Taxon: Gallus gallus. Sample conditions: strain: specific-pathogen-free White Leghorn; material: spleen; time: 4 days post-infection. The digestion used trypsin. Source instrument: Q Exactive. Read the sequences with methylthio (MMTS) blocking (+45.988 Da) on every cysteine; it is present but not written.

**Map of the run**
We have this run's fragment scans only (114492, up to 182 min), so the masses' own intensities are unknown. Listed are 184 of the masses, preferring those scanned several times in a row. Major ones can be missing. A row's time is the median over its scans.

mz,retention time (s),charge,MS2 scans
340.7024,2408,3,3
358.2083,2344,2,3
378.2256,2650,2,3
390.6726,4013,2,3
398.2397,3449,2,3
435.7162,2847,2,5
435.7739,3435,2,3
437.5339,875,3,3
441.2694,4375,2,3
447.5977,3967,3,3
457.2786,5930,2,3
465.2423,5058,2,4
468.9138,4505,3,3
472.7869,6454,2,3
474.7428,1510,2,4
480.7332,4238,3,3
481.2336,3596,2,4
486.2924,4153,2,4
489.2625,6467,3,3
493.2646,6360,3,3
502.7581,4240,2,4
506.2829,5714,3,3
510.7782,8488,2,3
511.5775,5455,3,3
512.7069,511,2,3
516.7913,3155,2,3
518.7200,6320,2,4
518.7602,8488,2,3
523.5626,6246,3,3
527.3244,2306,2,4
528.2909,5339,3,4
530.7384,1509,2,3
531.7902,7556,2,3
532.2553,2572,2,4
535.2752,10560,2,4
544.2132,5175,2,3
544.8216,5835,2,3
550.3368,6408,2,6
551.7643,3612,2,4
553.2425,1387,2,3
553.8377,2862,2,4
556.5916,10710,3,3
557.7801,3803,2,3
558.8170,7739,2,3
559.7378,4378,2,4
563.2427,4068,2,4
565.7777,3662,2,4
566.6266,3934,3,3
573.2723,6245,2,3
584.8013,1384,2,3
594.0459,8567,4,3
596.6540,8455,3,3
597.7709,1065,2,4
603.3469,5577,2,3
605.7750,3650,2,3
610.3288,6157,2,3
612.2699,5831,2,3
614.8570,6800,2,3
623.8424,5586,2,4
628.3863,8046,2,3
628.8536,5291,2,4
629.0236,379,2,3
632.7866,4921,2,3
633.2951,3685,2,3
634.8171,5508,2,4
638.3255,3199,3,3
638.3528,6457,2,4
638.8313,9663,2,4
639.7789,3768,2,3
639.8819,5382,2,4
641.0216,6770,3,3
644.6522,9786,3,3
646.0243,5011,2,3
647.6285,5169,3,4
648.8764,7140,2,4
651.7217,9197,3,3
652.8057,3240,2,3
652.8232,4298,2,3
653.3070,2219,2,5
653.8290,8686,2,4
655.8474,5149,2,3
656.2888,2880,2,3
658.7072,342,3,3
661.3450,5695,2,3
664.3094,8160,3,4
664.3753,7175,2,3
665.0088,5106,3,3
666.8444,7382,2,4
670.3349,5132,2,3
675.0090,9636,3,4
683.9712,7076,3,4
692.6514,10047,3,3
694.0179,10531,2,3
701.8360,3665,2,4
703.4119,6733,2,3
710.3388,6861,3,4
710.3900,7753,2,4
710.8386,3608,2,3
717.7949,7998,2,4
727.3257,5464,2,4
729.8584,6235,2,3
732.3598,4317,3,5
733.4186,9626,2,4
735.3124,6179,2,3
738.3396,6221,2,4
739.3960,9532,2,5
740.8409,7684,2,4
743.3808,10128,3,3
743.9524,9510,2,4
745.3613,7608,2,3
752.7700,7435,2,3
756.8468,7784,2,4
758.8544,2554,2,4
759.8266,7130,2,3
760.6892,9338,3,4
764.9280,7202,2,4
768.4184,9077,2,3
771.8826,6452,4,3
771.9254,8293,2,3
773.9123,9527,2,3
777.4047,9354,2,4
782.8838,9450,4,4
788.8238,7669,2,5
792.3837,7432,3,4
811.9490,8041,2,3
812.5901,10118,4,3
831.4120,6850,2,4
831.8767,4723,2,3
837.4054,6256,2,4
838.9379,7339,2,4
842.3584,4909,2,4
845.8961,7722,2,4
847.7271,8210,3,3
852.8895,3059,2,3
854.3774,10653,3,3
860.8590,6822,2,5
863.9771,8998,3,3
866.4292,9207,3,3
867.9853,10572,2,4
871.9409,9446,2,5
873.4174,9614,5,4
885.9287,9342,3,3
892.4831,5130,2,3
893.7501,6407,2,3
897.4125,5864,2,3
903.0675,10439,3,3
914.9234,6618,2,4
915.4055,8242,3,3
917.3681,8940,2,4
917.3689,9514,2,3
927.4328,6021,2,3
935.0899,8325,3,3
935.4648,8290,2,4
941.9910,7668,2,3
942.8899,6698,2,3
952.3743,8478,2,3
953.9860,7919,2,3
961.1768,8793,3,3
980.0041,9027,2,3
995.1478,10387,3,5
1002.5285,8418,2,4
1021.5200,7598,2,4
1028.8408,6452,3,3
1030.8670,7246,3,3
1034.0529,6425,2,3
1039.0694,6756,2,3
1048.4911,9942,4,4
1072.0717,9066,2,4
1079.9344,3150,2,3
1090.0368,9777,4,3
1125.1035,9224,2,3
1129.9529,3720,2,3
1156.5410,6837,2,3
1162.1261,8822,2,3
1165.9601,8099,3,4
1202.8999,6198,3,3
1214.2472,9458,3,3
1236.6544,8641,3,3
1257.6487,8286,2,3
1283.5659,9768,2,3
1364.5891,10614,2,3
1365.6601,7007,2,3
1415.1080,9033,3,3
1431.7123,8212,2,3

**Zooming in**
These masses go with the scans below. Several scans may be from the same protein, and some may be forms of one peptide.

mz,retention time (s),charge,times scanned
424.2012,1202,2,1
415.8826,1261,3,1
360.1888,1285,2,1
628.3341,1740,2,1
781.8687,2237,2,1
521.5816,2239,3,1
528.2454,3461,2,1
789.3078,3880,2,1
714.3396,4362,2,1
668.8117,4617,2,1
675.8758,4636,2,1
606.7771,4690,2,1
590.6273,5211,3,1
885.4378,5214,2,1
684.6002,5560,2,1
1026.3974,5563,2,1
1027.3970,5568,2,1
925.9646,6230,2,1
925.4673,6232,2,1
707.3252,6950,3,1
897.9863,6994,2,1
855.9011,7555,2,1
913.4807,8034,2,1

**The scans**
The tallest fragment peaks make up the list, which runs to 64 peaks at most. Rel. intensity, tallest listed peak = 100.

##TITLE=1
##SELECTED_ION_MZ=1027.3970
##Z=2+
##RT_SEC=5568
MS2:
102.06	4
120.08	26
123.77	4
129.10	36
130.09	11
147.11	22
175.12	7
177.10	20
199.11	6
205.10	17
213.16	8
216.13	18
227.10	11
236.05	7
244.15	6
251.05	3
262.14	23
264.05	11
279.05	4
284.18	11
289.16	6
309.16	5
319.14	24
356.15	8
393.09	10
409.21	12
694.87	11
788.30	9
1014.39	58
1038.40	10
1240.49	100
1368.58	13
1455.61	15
Proposed peptide: GFNCESKPEPEETCFDK with an M+2 precursor (confident, 99%)
Source protein: Fibronectin (FN1, P11722)
What each peak is:
- y10, 1240.49
- y8, 1014.39
- y1-H2O, 129.10
- F immonium, 120.08
- b3, 319.14
- y2, 262.14
- y1, 147.11
- a2, 177.10
- int(SK), 216.13
- b2, 205.10
- y12, 1455.61
- y11, 1368.58
- y3, 409.21
- int(PE), 227.10
- int(NC), 264.05
- y1-NH3, 130.09
- int(NCE), 393.09
- b9, 1038.40
- y6, 788.30
- int(EPE), 356.15
- int(NC-CO), 236.05
- int(PE-CO), 199.11
- E immonium, 102.06
- int(CE), 279.05
- int(TC), 251.05

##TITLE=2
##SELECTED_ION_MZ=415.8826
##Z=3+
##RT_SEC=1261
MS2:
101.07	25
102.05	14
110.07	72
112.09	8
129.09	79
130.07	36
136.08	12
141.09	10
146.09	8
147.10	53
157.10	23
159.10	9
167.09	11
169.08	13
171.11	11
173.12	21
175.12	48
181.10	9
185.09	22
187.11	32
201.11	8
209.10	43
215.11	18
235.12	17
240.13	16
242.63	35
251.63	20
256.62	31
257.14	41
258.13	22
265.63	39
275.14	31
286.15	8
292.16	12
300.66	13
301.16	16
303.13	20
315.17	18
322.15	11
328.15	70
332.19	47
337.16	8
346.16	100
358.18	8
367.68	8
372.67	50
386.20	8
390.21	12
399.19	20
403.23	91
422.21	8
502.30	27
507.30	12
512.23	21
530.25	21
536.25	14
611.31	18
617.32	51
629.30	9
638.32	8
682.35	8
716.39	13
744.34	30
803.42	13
Proposed peptide: AHHPSVDVAGQK (confident, 99%)
Source protein: Solute carrier family 12 member 4 (SLC12A4, A0A3Q2U2M5)
What each peak is:
- b3, 346.16
- y4, 403.23
- H immonium, 110.07
- b3-H2O, 328.15
- y6, 617.32
- b7++, 372.67
- y3, 332.19
- b2, 209.10
- b5++, 265.63
- int(SV), 187.11
- b5-H2O++, 256.62
- b7, 744.34
- y5, 502.30
- int(PS), 185.09
- b5, 530.25
- b5-H2O, 512.23
- y7, 716.39
- y8, 803.42
- int(VA), 171.11
- int(HPS), 322.15
- b8++, 422.21
- y4-NH3, 386.20

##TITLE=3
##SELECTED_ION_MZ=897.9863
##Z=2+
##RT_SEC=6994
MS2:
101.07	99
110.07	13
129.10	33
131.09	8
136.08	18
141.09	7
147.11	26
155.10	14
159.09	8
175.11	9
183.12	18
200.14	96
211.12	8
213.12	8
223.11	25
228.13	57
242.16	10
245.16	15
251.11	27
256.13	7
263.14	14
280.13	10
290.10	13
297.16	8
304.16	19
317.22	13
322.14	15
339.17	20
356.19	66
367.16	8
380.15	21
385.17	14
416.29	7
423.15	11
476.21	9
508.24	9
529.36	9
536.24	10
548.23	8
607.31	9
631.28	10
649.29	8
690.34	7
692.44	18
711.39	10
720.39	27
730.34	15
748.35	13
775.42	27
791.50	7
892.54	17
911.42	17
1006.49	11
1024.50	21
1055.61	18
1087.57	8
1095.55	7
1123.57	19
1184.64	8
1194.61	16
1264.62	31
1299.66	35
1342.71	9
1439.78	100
Proposed peptide: NLQPGTEYTVYLVAVK (confident, 99%)
Source protein: Fibronectin (FN1, P11722)
What each peak is:
- y13, 1439.78
- Q immonium, 101.07
- a2, 200.14
- b3, 356.19
- b2, 228.13
- y13++, 720.39
- y14-H2O++, 775.42
- b3-NH3, 339.17
- Y immonium, 136.08
- y6, 692.44
- y9, 1055.61
- y8, 892.54
- int(PGTE), 385.17
- int(VY), 263.14
- y3, 317.22
- y13-H2O++, 711.39
- y12, 1342.71
- y5, 529.36
- int(PGTEY), 548.23
- y10, 1184.64
- y4, 416.29
- y7, 791.50
- int(PGT), 256.13

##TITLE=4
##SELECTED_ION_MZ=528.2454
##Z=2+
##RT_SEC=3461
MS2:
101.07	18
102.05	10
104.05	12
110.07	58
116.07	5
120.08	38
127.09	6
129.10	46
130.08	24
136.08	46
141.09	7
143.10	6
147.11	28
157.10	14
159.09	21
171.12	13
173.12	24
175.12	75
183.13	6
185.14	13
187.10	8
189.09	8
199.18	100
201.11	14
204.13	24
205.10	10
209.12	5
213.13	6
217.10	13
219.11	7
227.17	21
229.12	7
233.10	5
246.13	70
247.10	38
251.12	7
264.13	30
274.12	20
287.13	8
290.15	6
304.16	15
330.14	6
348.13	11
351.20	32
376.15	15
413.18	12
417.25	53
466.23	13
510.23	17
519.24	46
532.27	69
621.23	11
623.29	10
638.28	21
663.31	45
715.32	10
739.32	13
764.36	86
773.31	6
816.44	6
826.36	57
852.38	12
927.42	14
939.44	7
Proposed peptide: QYTMDLER (confident, 99%)
Source protein: UDP-N-acetylglucosamine--peptide N-acetylglucosaminyltransferase 110 kDa subunit (OGT, A0A8V0YYY4)
What each peak is:
- y6, 764.36
- y1, 175.12
- y4, 532.27
- y3, 417.25
- precursor-H2O++, 519.24
- Y immonium, 136.08
- y5, 663.31
- a2, 264.13
- a1, 101.07
- y2, 304.16
- b3-NH3, 376.15
- y7, 927.42
- M immonium, 104.05
- b5-H2O, 621.23
- y2-NH3, 287.13
Likely interfering peptide: LLSTGDDFGK [z=2] - y2 204.13, b2 227.17, y3 351.20, y4 466.23, y6 638.28, y7 739.32, y8 826.36, y9 939.44

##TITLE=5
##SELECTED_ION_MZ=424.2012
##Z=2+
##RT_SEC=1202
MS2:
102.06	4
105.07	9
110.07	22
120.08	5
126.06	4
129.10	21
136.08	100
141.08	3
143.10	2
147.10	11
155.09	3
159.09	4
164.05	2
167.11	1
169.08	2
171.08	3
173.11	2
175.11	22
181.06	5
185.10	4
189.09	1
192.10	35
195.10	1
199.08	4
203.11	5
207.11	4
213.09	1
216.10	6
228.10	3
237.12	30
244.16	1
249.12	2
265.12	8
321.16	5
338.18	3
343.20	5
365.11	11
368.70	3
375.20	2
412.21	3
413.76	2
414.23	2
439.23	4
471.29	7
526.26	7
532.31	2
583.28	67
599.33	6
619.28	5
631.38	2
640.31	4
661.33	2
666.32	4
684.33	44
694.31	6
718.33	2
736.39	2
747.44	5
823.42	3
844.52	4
Proposed peptide: YTGSTYR (fairly confident, 95%)
Source protein: Fibronectin (FN1, P11722)
What each peak is:
- Y immonium, 136.08
- y5, 583.28
- y6, 684.33
- a2, 237.12
- b2, 265.12
- y4, 526.26
- y2-NH3, 321.16
- y6-H2O, 666.32
- y3, 439.23
- int(ST-H2O), 171.08
- y2, 338.18
- int(ST), 189.09

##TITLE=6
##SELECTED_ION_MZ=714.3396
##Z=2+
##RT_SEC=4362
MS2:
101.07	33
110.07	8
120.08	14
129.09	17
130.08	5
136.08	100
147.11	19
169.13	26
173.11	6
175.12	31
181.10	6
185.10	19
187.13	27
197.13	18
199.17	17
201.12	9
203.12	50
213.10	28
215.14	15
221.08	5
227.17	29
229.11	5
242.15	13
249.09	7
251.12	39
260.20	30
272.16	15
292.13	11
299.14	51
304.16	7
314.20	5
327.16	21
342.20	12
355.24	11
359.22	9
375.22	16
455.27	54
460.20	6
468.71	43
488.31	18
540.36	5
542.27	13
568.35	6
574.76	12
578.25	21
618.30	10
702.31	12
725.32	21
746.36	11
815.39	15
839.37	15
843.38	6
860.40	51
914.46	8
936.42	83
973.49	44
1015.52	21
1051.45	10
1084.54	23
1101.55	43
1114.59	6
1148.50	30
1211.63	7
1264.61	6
Proposed peptide: YYQINQQWER (confident, 99%)
Source protein: Fibronectin (FN1, P11722)
What each peak is:
- Y immonium, 136.08
- a2, 299.14
- y6, 860.40
- y7, 973.49
- y8, 1101.55
- Q immonium, 101.07
- y1, 175.12
- y8-H2O++, 542.27
- y5, 746.36
- y4, 618.30
- y2, 304.16
- y9, 1264.61
- y6-NH3, 843.38
Likely interfering peptide: FMPDPNFSGGSDR [z=2] - y6 578.25, y7 725.32, y8 839.37, y9 936.42, y10 1051.45, y11 1148.50

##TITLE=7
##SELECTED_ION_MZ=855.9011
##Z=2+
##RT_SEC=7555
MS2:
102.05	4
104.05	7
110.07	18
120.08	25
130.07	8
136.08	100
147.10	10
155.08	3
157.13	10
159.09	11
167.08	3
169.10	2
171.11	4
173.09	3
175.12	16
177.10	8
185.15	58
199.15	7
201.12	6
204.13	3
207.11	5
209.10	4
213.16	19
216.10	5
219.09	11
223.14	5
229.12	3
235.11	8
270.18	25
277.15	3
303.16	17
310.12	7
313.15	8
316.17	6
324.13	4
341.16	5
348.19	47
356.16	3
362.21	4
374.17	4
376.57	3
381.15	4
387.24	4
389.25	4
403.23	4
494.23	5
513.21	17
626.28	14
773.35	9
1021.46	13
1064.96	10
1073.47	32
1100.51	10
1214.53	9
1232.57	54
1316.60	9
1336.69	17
Proposed peptide: LAYMPNTFFIGDHAN (confident, 99%)
Source protein: UDP-N-acetylglucosamine--peptide N-acetylglucosaminyltransferase 110 kDa subunit (OGT, A0A8V0YYY4)
What each peak is:
- Y immonium, 136.08
- y11, 1232.57
- b3, 348.19
- F immonium, 120.08
- H immonium, 110.07
- y5, 513.21
- y6, 626.28
- y9, 1021.46
- a2, 157.13
- y7, 773.35
- int(PNT), 313.15
- int(AY), 235.11
- M immonium, 104.05
- int(GDH), 310.12
- int(NT), 216.10
- int(AY-CO), 207.11
- y3, 341.16
- int(HA), 209.10
- int(GDHA), 381.15
- int(IG), 171.11
- y3-NH3, 324.13

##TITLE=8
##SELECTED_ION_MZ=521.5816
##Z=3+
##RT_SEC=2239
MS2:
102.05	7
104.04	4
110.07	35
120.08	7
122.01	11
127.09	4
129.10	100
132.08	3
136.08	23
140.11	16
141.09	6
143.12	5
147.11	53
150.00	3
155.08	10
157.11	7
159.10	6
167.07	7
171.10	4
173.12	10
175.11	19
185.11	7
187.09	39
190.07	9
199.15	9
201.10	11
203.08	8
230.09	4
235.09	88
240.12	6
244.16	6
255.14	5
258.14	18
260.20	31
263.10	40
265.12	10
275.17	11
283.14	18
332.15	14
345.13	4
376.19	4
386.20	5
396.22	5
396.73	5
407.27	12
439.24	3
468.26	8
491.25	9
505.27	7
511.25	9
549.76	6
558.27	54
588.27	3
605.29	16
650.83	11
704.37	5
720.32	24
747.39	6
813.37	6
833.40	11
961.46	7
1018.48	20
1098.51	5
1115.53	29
Proposed peptide: CIGKPGGALDNSEQK (confident, 99%)
Source protein: Mitochondrial import inner membrane translocase subunit (TIMM13, R4GGQ4)
What each peak is:
- y1-H2O, 129.10
- a2, 235.09
- y11++, 558.27
- y1, 147.11
- y11, 1115.53
- y6, 720.32
- y10, 1018.48
- y2-NH3, 258.14
- y5, 605.29
- y2, 275.17
- y7, 833.40
- a1, 122.01
- y13++, 650.83
- int(PG), 155.08
- y4, 491.25
- int(PGGALD), 511.25
- y9, 961.46
- y11-NH3++, 549.76
- y11-NH3, 1098.51
- y3-H2O, 386.20
- int(PGGAL), 396.22
- int(PG-CO), 127.09
- y5-NH3, 588.27

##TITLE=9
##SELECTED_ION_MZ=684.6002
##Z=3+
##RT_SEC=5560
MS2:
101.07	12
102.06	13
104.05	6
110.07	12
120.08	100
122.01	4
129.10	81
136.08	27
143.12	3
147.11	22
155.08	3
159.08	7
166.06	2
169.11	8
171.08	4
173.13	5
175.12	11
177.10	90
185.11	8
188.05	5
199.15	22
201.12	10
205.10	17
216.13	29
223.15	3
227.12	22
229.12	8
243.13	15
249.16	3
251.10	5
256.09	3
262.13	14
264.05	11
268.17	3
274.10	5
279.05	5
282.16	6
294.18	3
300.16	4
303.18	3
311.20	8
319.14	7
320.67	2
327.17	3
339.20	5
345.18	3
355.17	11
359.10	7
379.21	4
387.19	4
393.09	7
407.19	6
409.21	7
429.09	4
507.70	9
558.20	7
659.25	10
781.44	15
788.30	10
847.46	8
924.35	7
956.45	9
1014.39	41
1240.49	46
Proposed peptide: GFNCESKPEPEETCFDK (confident, 99%)
Source protein: Fibronectin (FN1, P11722)
What each peak is:
- F immonium, 120.08
- a2, 177.10
- y10, 1240.49
- y8, 1014.39
- y1, 147.11
- b2, 205.10
- E immonium, 102.06
- int(NC), 264.05
- y6, 788.30
- y5, 659.25
- y8++, 507.70
- y15++, 924.35
- y4, 558.20
- b3, 319.14
- y3, 409.21
- int(NCE), 393.09
- int(CE), 279.05
- int(ESK-H2O), 327.17
- int(ESK), 345.18

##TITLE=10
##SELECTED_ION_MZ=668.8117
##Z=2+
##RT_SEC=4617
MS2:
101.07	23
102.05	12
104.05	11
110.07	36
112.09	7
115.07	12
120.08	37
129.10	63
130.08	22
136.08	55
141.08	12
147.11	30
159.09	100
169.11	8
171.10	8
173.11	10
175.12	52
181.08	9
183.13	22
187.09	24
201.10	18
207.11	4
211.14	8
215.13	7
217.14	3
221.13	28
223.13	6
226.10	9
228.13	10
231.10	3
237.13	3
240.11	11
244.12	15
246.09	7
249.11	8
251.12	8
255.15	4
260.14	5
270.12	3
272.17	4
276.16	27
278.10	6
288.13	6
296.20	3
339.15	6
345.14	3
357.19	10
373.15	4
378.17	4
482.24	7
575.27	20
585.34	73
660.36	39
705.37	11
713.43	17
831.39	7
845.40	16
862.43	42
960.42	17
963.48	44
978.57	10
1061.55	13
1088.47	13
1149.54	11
Proposed peptide: GEWTCKPLAER with an M+1 precursor (confident, 99%)
Source protein: Fibronectin (FN1, P11722)
What each peak is:
- W immonium, 159.09
- y5, 585.34
- y1, 175.12
- y8, 963.48
- y7, 862.43
- y9++, 575.27
- y6, 713.43
- y7-NH3, 845.40
- y9, 1149.54
- y3-H2O, 357.19
- R-NH3 immonium, 112.09
- y8++, 482.24
- b3, 373.15

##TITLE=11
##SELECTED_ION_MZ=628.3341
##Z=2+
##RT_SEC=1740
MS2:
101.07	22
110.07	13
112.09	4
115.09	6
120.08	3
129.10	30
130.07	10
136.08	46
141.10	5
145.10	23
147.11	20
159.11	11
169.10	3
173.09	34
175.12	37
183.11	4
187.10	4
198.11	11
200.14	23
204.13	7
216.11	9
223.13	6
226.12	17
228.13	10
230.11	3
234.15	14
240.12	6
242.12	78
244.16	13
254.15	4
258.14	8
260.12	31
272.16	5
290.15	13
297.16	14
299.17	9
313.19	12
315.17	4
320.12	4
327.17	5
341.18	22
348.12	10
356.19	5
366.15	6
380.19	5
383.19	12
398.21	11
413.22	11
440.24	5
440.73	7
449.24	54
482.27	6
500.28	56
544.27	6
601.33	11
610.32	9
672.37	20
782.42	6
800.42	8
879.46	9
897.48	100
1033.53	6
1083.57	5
Proposed peptide: TASVPQATPAQGK (confident, 99%)
Source protein: Fibronectin (FN1, P11722)
What each peak is:
- y9, 897.48
- b3-H2O, 242.12
- y5, 500.28
- y9++, 449.24
- b2, 173.09
- b3, 260.12
- a2, 145.10
- b4-H2O, 341.18
- y1, 147.11
- y7, 672.37
- int(PQ), 226.12
- int(PQA), 297.16
- int(PQAT), 398.21
- y6, 601.33
- y9-H2O, 879.46
- y9-NH3++, 440.73
- y2, 204.13
- y8-H2O, 782.42
- y11, 1083.57
- y9-H2O++, 440.24
- int(PA-CO), 141.10
- y3-NH3, 315.17
- int(PA), 169.10

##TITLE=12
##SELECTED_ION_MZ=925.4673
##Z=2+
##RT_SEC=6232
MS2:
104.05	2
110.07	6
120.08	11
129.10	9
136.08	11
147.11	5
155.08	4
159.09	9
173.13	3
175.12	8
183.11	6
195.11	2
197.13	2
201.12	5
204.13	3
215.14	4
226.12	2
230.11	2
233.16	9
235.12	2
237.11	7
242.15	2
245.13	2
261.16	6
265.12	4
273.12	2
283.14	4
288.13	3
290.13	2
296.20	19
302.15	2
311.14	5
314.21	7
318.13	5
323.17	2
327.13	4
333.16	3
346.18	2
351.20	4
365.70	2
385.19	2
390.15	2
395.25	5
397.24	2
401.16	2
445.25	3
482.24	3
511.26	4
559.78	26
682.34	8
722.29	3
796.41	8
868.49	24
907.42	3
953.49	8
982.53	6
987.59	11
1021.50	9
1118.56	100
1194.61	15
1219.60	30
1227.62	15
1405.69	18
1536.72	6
Proposed peptide: VTIMWTPPQSQVSGYR (confident, 99%)
Source protein: Fibronectin (FN1, P11722)
What each peak is:
- y10, 1118.56
- y11, 1219.60
- y10++, 559.78
- b3-H2O, 296.20
- y12, 1405.69
- Y immonium, 136.08
- y9, 1021.50
- y1, 175.12
- b3, 314.21
- y13, 1536.72
- b2-H2O, 183.11
- int(MW), 318.13
- b2, 201.12
- int(TI), 215.14
- y9++, 511.26
- int(WT), 288.13
- b4, 445.25
- y4, 482.24
- a2, 173.13
- int(WTP), 385.19
- int(TIM), 346.18
- int(MW-CO), 290.13
- int(PPQ), 323.17
- int(IM), 245.13
- M immonium, 104.05
- int(PQ), 226.12
- int(TI-H2O), 197.13
- int(PP), 195.11

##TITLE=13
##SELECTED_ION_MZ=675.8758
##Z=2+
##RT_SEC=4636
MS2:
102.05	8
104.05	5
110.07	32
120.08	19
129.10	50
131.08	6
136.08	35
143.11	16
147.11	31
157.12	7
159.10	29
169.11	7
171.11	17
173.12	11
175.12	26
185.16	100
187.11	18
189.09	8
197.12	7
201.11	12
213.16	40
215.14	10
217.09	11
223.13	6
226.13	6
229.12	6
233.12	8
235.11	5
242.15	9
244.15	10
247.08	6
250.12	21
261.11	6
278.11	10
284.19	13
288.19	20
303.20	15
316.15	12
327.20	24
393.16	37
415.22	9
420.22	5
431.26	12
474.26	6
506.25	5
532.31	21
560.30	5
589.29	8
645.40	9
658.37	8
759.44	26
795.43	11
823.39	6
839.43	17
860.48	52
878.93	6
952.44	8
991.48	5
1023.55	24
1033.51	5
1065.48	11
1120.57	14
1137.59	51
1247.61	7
Proposed peptide: LVNYTNLTQGVK with an M+1 precursor (confident, 99%)
Source protein: Solute carrier family 12 member 4 (SLC12A4, A0A3Q2U2M5)
What each peak is:
- y8, 860.48
- y10, 1137.59
- b2, 213.16
- Y immonium, 136.08
- y1, 147.11
- y7, 759.44
- b3, 327.20
- y9, 1023.55
- y5, 532.31
- y3, 303.20
- y10-NH3, 1120.57
- y4, 431.26
- y6, 645.40
- y10-H2O++, 560.30

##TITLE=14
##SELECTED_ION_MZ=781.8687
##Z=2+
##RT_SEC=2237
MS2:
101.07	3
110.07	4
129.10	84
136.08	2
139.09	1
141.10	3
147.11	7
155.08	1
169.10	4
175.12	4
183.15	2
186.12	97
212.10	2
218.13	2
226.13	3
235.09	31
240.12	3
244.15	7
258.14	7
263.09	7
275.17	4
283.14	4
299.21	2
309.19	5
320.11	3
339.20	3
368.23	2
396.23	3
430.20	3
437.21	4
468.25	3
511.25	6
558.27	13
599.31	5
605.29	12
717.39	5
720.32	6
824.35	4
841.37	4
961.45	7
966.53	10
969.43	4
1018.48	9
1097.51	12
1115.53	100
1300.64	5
Same neutral mass as scan 8, at another charge and at about the same time. Shared peaks include scan 8's y1, y2, y5, y6, y9, y10, y11 and y11++.
Proposed peptide: CIGKPGGALDNSEQK (confident, 99%)
Source protein: Mitochondrial import inner membrane translocase subunit (TIMM13, R4GGQ4)
What each peak is:
- y11, 1115.53
- int(GK), 186.12
- y1-H2O, 129.10
- a2, 235.09
- y11++, 558.27
- y11-H2O, 1097.51
- y5, 605.29
- y10, 1018.48
- b2, 263.09
- y1, 147.11
- y9, 961.45
- y6, 720.32
- int(PGGALD), 511.25
- y13, 1300.64
- int(PGGA), 283.14
- y2, 275.17
- b4-H2O, 430.20
- int(PGGAL), 396.23
- Q immonium, 101.07
- b3, 320.11
- int(PGG), 212.10
- int(IGK), 299.21
- int(PG), 155.08

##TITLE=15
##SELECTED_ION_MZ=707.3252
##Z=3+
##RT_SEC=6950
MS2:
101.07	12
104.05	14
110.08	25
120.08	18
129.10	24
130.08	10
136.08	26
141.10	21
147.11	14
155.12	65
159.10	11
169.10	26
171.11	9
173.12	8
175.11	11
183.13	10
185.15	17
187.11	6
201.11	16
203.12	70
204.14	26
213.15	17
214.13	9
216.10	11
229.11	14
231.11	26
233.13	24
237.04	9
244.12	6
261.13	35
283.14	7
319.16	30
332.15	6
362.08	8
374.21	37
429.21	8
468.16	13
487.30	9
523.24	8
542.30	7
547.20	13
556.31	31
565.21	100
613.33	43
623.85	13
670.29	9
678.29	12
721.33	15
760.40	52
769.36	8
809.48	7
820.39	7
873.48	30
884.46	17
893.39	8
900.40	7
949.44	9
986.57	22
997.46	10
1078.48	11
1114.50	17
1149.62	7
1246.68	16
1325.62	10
Proposed peptide: VMAEANHFVDLSQIPCN(deam)GK (confident, 98%)
Source protein: UDP-N-acetylglucosamine--peptide N-acetylglucosaminyltransferase 110 kDa subunit (OGT, A0A8V0YYY4)
What each peak is:
- y5, 565.21
- a2, 203.12
- y3, 319.16
- b2, 231.11
- F immonium, 120.08
- b10, 1114.50
- y1, 147.11
- M immonium, 104.05
- y4, 468.16
- Q immonium, 101.07
- y6, 678.29
- int(PCN(deam)), 362.08
- y8, 893.39
- b8, 900.40

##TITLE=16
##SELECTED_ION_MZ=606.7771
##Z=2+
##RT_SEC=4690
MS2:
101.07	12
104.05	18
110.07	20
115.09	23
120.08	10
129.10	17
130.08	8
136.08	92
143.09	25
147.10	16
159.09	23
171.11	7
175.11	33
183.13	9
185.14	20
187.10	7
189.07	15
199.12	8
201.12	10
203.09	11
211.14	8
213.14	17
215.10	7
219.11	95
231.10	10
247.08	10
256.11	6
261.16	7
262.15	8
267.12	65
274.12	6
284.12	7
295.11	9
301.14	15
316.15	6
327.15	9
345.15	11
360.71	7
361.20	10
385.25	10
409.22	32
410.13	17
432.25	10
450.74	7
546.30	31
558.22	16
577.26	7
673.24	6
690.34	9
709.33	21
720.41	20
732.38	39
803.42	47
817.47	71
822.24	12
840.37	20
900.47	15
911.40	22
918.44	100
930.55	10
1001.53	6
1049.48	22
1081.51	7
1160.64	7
Proposed peptide: YMDAWNAVSR (confident, 99%)
Source protein: Mitochondrial import inner membrane translocase subunit (TIMM13, R4GGQ4)
What each peak is:
- y8, 918.44
- Y immonium, 136.08
- a2, 267.12
- y7, 803.42
- y6, 732.38
- y5, 546.30
- W immonium, 159.09
- y9, 1049.48
- M immonium, 104.05
- b2, 295.11
- y2, 262.15
Likely interfering peptide: AASDIAMTELPPTHPIR [z=3] - y3 385.25, y6 720.41, y7 817.47, y8 930.55, y10 1160.64

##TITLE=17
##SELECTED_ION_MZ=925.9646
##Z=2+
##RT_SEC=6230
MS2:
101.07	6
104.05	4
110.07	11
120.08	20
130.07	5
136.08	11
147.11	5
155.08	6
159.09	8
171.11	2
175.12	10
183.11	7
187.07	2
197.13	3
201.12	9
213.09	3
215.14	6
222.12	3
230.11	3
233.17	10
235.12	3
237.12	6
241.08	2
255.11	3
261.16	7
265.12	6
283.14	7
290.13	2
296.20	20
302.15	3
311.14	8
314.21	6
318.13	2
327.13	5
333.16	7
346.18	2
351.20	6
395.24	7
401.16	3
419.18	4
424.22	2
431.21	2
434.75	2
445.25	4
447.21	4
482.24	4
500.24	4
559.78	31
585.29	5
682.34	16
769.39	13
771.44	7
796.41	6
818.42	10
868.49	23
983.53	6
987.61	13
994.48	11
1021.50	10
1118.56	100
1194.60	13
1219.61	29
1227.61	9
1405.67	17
Proposed peptide: VTIMWTPPQSQVSGYR with an M+1 precursor (confident, 99%)
Source protein: Fibronectin (FN1, P11722)
What each peak is:
- y10, 1118.56
- y10++, 559.78
- y11, 1219.61
- b3-H2O, 296.20
- y12, 1405.67
- Y immonium, 136.08
- y1, 175.12
- b2, 201.12
- W immonium, 159.09
- b2-H2O, 183.11
- Q immonium, 101.07
- int(TI), 215.14
- b3, 314.21
- int(MWT), 419.18
- M immonium, 104.05
- b4, 445.25
- y4, 482.24
- int(MWT-H2O), 401.16
- int(TI-H2O), 197.13
- int(TIM), 346.18
- int(IMW), 431.21
- int(MW), 318.13
- int(TPPQ), 424.22
- int(MW-CO), 290.13

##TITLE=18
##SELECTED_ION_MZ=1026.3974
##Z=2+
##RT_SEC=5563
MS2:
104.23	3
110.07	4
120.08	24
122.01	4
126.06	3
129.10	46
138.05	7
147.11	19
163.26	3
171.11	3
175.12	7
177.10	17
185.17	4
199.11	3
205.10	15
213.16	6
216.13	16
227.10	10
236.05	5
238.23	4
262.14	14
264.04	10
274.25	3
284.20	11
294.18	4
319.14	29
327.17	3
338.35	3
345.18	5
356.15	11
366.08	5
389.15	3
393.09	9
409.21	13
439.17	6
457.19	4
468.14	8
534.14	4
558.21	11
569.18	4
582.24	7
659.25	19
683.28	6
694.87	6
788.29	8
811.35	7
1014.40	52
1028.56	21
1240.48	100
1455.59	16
The same neutral mass as scan 9, at another charge and at about the same time. Shared peaks include that scan's b3, y1, y3, y4, y5, y6, y8 and y10.
Proposed peptide: GFNCESKPEPEETCFDK (confident, 99%)
Source protein: Fibronectin (FN1, P11722)
What each peak is:
- y10, 1240.48
- y8, 1014.40
- y1-H2O, 129.10
- b3, 319.14
- F immonium, 120.08
- y1, 147.11
- y5, 659.25
- a2, 177.10
- int(SK), 216.13
- b2, 205.10
- y2, 262.14
- y3, 409.21
- y4, 558.21
- int(EPE), 356.15
- int(PE), 227.10
- int(NCE), 393.09
- y6, 788.29
- b4, 468.14
- int(PEPEE), 582.24
- int(PEPEET), 683.28
- int(ESK), 345.18
- int(CES), 366.08
- int(PEET), 457.19
- int(ESK-H2O), 327.17
- int(PE-CO), 199.11

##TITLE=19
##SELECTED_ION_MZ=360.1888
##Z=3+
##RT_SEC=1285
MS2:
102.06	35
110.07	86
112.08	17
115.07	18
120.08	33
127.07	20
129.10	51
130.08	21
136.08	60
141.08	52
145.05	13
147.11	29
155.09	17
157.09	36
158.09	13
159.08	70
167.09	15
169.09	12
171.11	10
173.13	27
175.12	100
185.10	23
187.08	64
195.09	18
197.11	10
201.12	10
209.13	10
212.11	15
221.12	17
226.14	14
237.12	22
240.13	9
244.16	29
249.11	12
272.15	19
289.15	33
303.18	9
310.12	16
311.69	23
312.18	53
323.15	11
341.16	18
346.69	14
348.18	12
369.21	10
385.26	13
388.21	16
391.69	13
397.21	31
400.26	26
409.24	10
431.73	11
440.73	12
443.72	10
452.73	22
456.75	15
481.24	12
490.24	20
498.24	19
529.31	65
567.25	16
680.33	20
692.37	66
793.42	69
Proposed peptide: VGETYERPK (confident, 98%)
Source protein: Fibronectin (FN1, P11722)
What each peak is:
- y6, 793.42
- y5, 692.37
- y4, 529.31
- Y immonium, 136.08
- E immonium, 102.06
- y6++, 397.21
- y3, 400.26
- y7-H2O++, 452.73
- y8++, 490.24
- y6-H2O++, 388.21
- y5++, 346.69
- y8-H2O++, 481.24

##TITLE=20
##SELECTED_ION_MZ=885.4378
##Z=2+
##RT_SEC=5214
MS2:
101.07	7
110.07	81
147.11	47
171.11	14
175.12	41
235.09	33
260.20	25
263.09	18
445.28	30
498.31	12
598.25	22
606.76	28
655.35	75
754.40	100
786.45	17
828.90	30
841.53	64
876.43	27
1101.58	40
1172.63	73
Proposed peptide: LCPTHADSLNNLANIK (confident, 99%)
Source protein: UDP-N-acetylglucosamine--peptide N-acetylglucosaminyltransferase 110 kDa subunit (OGT, A0A8V0YYY4)
What each peak is:
- y14++, 754.40
- H immonium, 110.07
- y12++, 655.35
- y11, 1172.63
- y1, 147.11
- y10, 1101.58
- a2, 235.09
- y4, 445.28
- y15++, 828.90
- b11++, 606.76
- precursor-H2O++, 876.43
- y2, 260.20
- b5, 598.25
- b2, 263.09
- y7, 786.45

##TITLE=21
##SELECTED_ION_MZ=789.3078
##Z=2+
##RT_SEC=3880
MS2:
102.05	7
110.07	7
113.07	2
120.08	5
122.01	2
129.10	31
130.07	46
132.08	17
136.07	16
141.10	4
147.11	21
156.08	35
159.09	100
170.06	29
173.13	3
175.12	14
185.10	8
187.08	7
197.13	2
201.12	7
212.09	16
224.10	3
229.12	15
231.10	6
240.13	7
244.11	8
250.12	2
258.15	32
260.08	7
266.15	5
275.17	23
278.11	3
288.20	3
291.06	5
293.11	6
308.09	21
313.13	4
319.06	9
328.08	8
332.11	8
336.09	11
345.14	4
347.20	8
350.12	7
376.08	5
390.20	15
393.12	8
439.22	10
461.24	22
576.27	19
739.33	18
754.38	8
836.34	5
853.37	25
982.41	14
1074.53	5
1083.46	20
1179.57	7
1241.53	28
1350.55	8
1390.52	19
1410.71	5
Proposed peptide: WCGTTENYDADQK with an M+1 precursor (confident, 99%)
Source protein: Fibronectin (FN1, P11722)
What each peak is:
- W immonium, 159.09
- y2-NH3, 258.15
- y11, 1241.53
- y7, 853.37
- y2, 275.17
- y4, 461.24
- a2, 308.09
- y1, 147.11
- y9, 1083.46
- y5, 576.27
- y12, 1390.52
- y6, 739.33
- Y immonium, 136.07
- y3, 390.20
- y8, 982.41
- b2, 336.09
- int(TE), 231.10
- y7-NH3, 836.34
- int(TEN), 345.14
- int(NY), 278.11
- int(NY-CO), 250.12

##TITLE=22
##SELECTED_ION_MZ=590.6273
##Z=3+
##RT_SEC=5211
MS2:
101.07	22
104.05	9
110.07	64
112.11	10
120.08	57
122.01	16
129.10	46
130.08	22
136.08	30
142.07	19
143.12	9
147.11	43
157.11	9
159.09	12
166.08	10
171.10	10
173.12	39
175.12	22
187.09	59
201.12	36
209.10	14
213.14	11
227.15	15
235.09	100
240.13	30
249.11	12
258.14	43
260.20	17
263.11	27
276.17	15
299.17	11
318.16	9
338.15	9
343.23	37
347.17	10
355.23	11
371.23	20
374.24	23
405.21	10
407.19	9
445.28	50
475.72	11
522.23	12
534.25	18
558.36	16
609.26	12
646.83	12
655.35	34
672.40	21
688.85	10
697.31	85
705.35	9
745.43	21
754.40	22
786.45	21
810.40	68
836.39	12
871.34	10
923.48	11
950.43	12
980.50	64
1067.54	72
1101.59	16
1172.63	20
The same neutral mass as scan 20, at another charge and at about the same time. Recurring here: that scan's y1, y2, y4, y7, y10, y11, y12++ and y14++.
Proposed peptide: LCPTHADSLNNLANIK (confident, 99%)
Source protein: UDP-N-acetylglucosamine--peptide N-acetylglucosaminyltransferase 110 kDa subunit (OGT, A0A8V0YYY4)
What each peak is:
- a2, 235.09
- H immonium, 110.07
- y4, 445.28
- y1, 147.11
- y12++, 655.35
- y3, 374.24
- y14++, 754.40
- y7, 786.45
- y6, 672.40
- y11, 1172.63
- y2, 260.20
- y5, 558.36
- y10, 1101.59
- int(PTHAD), 522.23
- int(PTHADS), 609.26
- y12-NH3++, 646.83
- int(NLA), 299.17
- b8, 871.34
Likely interfering peptide: ISGLIYEETR [z=2] - y1 175.12, b3 258.14, y2 276.17, b4 371.23, y3 405.21, y4 534.25, y5 697.31, y6 810.40, y7 923.48, y8 980.50, y9 1067.54

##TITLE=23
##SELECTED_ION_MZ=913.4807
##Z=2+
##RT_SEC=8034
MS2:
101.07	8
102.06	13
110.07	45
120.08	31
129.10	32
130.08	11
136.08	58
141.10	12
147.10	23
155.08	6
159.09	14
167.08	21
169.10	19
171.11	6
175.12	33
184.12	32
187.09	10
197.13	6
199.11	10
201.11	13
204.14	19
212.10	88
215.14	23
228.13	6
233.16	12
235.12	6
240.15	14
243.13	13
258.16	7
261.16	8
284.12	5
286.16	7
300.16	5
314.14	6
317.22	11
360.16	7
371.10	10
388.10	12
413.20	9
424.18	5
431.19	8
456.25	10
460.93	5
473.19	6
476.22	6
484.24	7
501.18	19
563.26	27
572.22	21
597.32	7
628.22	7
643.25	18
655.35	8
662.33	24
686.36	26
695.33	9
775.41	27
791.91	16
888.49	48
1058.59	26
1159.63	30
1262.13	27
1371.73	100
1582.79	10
Proposed peptide: LEPNPDTGILIVSWDR with an M+1 precursor (confident, 99%)
Source protein: Fibronectin (FN1, P11722)
What each peak is:
- y12, 1371.73
- y7, 888.49
- y1, 175.12
- y10, 1159.63
- y6, 775.41
- y4, 563.26
- y9, 1058.59
- y12++, 686.36
- y5, 662.33
- a2, 215.14
- y14++, 791.91
- E immonium, 102.06
- b2, 243.13
- y14, 1582.79
- int(PDTGI), 484.24
- int(PDTGIL), 597.32
- y3, 476.22
- int(PDT), 314.14
- int(PNPD), 424.18

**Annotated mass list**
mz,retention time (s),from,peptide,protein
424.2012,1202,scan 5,YTGSTYR,FN1
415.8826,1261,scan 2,AHHPSVDVAGQK,SLC12A4
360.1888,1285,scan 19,VGETYERPK,FN1
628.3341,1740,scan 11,TASVPQATPAQGK,FN1
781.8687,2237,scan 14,CIGKPGGALDNSEQK,TIMM13
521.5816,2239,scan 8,CIGKPGGALDNSEQK,TIMM13
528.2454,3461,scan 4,QYTMDLER,OGT
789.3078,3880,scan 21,WCGTTENYDADQK with an M+1 precursor,FN1
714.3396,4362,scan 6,YYQINQQWER,FN1
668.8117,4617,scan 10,GEWTCKPLAER with an M+1 precursor,FN1
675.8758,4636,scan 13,LVNYTNLTQGVK with an M+1 precursor,SLC12A4
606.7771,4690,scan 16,YMDAWNAVSR,TIMM13
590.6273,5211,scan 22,LCPTHADSLNNLANIK,OGT
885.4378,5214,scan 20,LCPTHADSLNNLANIK,OGT
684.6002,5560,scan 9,GFNCESKPEPEETCFDK,FN1
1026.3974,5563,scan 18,GFNCESKPEPEETCFDK,FN1
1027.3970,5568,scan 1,GFNCESKPEPEETCFDK with an M+2 precursor,FN1
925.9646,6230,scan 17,VTIMWTPPQSQVSGYR with an M+1 precursor,FN1
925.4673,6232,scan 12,VTIMWTPPQSQVSGYR,FN1
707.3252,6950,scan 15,VMAEANHFVDLSQIPCN(deam)GK,OGT
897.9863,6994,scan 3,NLQPGTEYTVYLVAVK,FN1
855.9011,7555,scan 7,LAYMPNTFFIGDHAN,OGT
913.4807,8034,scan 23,LEPNPDTGILIVSWDR with an M+1 precursor,FN1

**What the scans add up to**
- Scans 1, 3, 5, 6, 9, 10, 11, 12, 17, 18, 19, 21 and 23: 10 peptides of Fibronectin (FN1, P11722). These scans cover residues 39-51, 60-69, 86-118, 177-187, 450-462, 927-942, 1059-1074 and 1186-1201 of its 2483 residues.
- Scans 2 and 13: 2 peptides of Solute carrier family 12 member 4 (SLC12A4, A0A3Q2U2M5). These scans cover residues 139-150 and 447-458 of its 1160 residues.
- Scans 4, 7, 15, 20 and 22: 4 peptides of UDP-N-acetylglucosamine--peptide N-acetylglucosaminyltransferase 110 kDa subunit (OGT, A0A8V0YYY4). These scans cover residues 322-337, 605-623, 696-710 and 1010-1017 of its 1045 residues.
- Scans 8, 14 and 16: 2 peptides of Mitochondrial import inner membrane translocase subunit (TIMM13, R4GGQ4). These scans cover residues 56-70 and 79-88 of its 101 residues.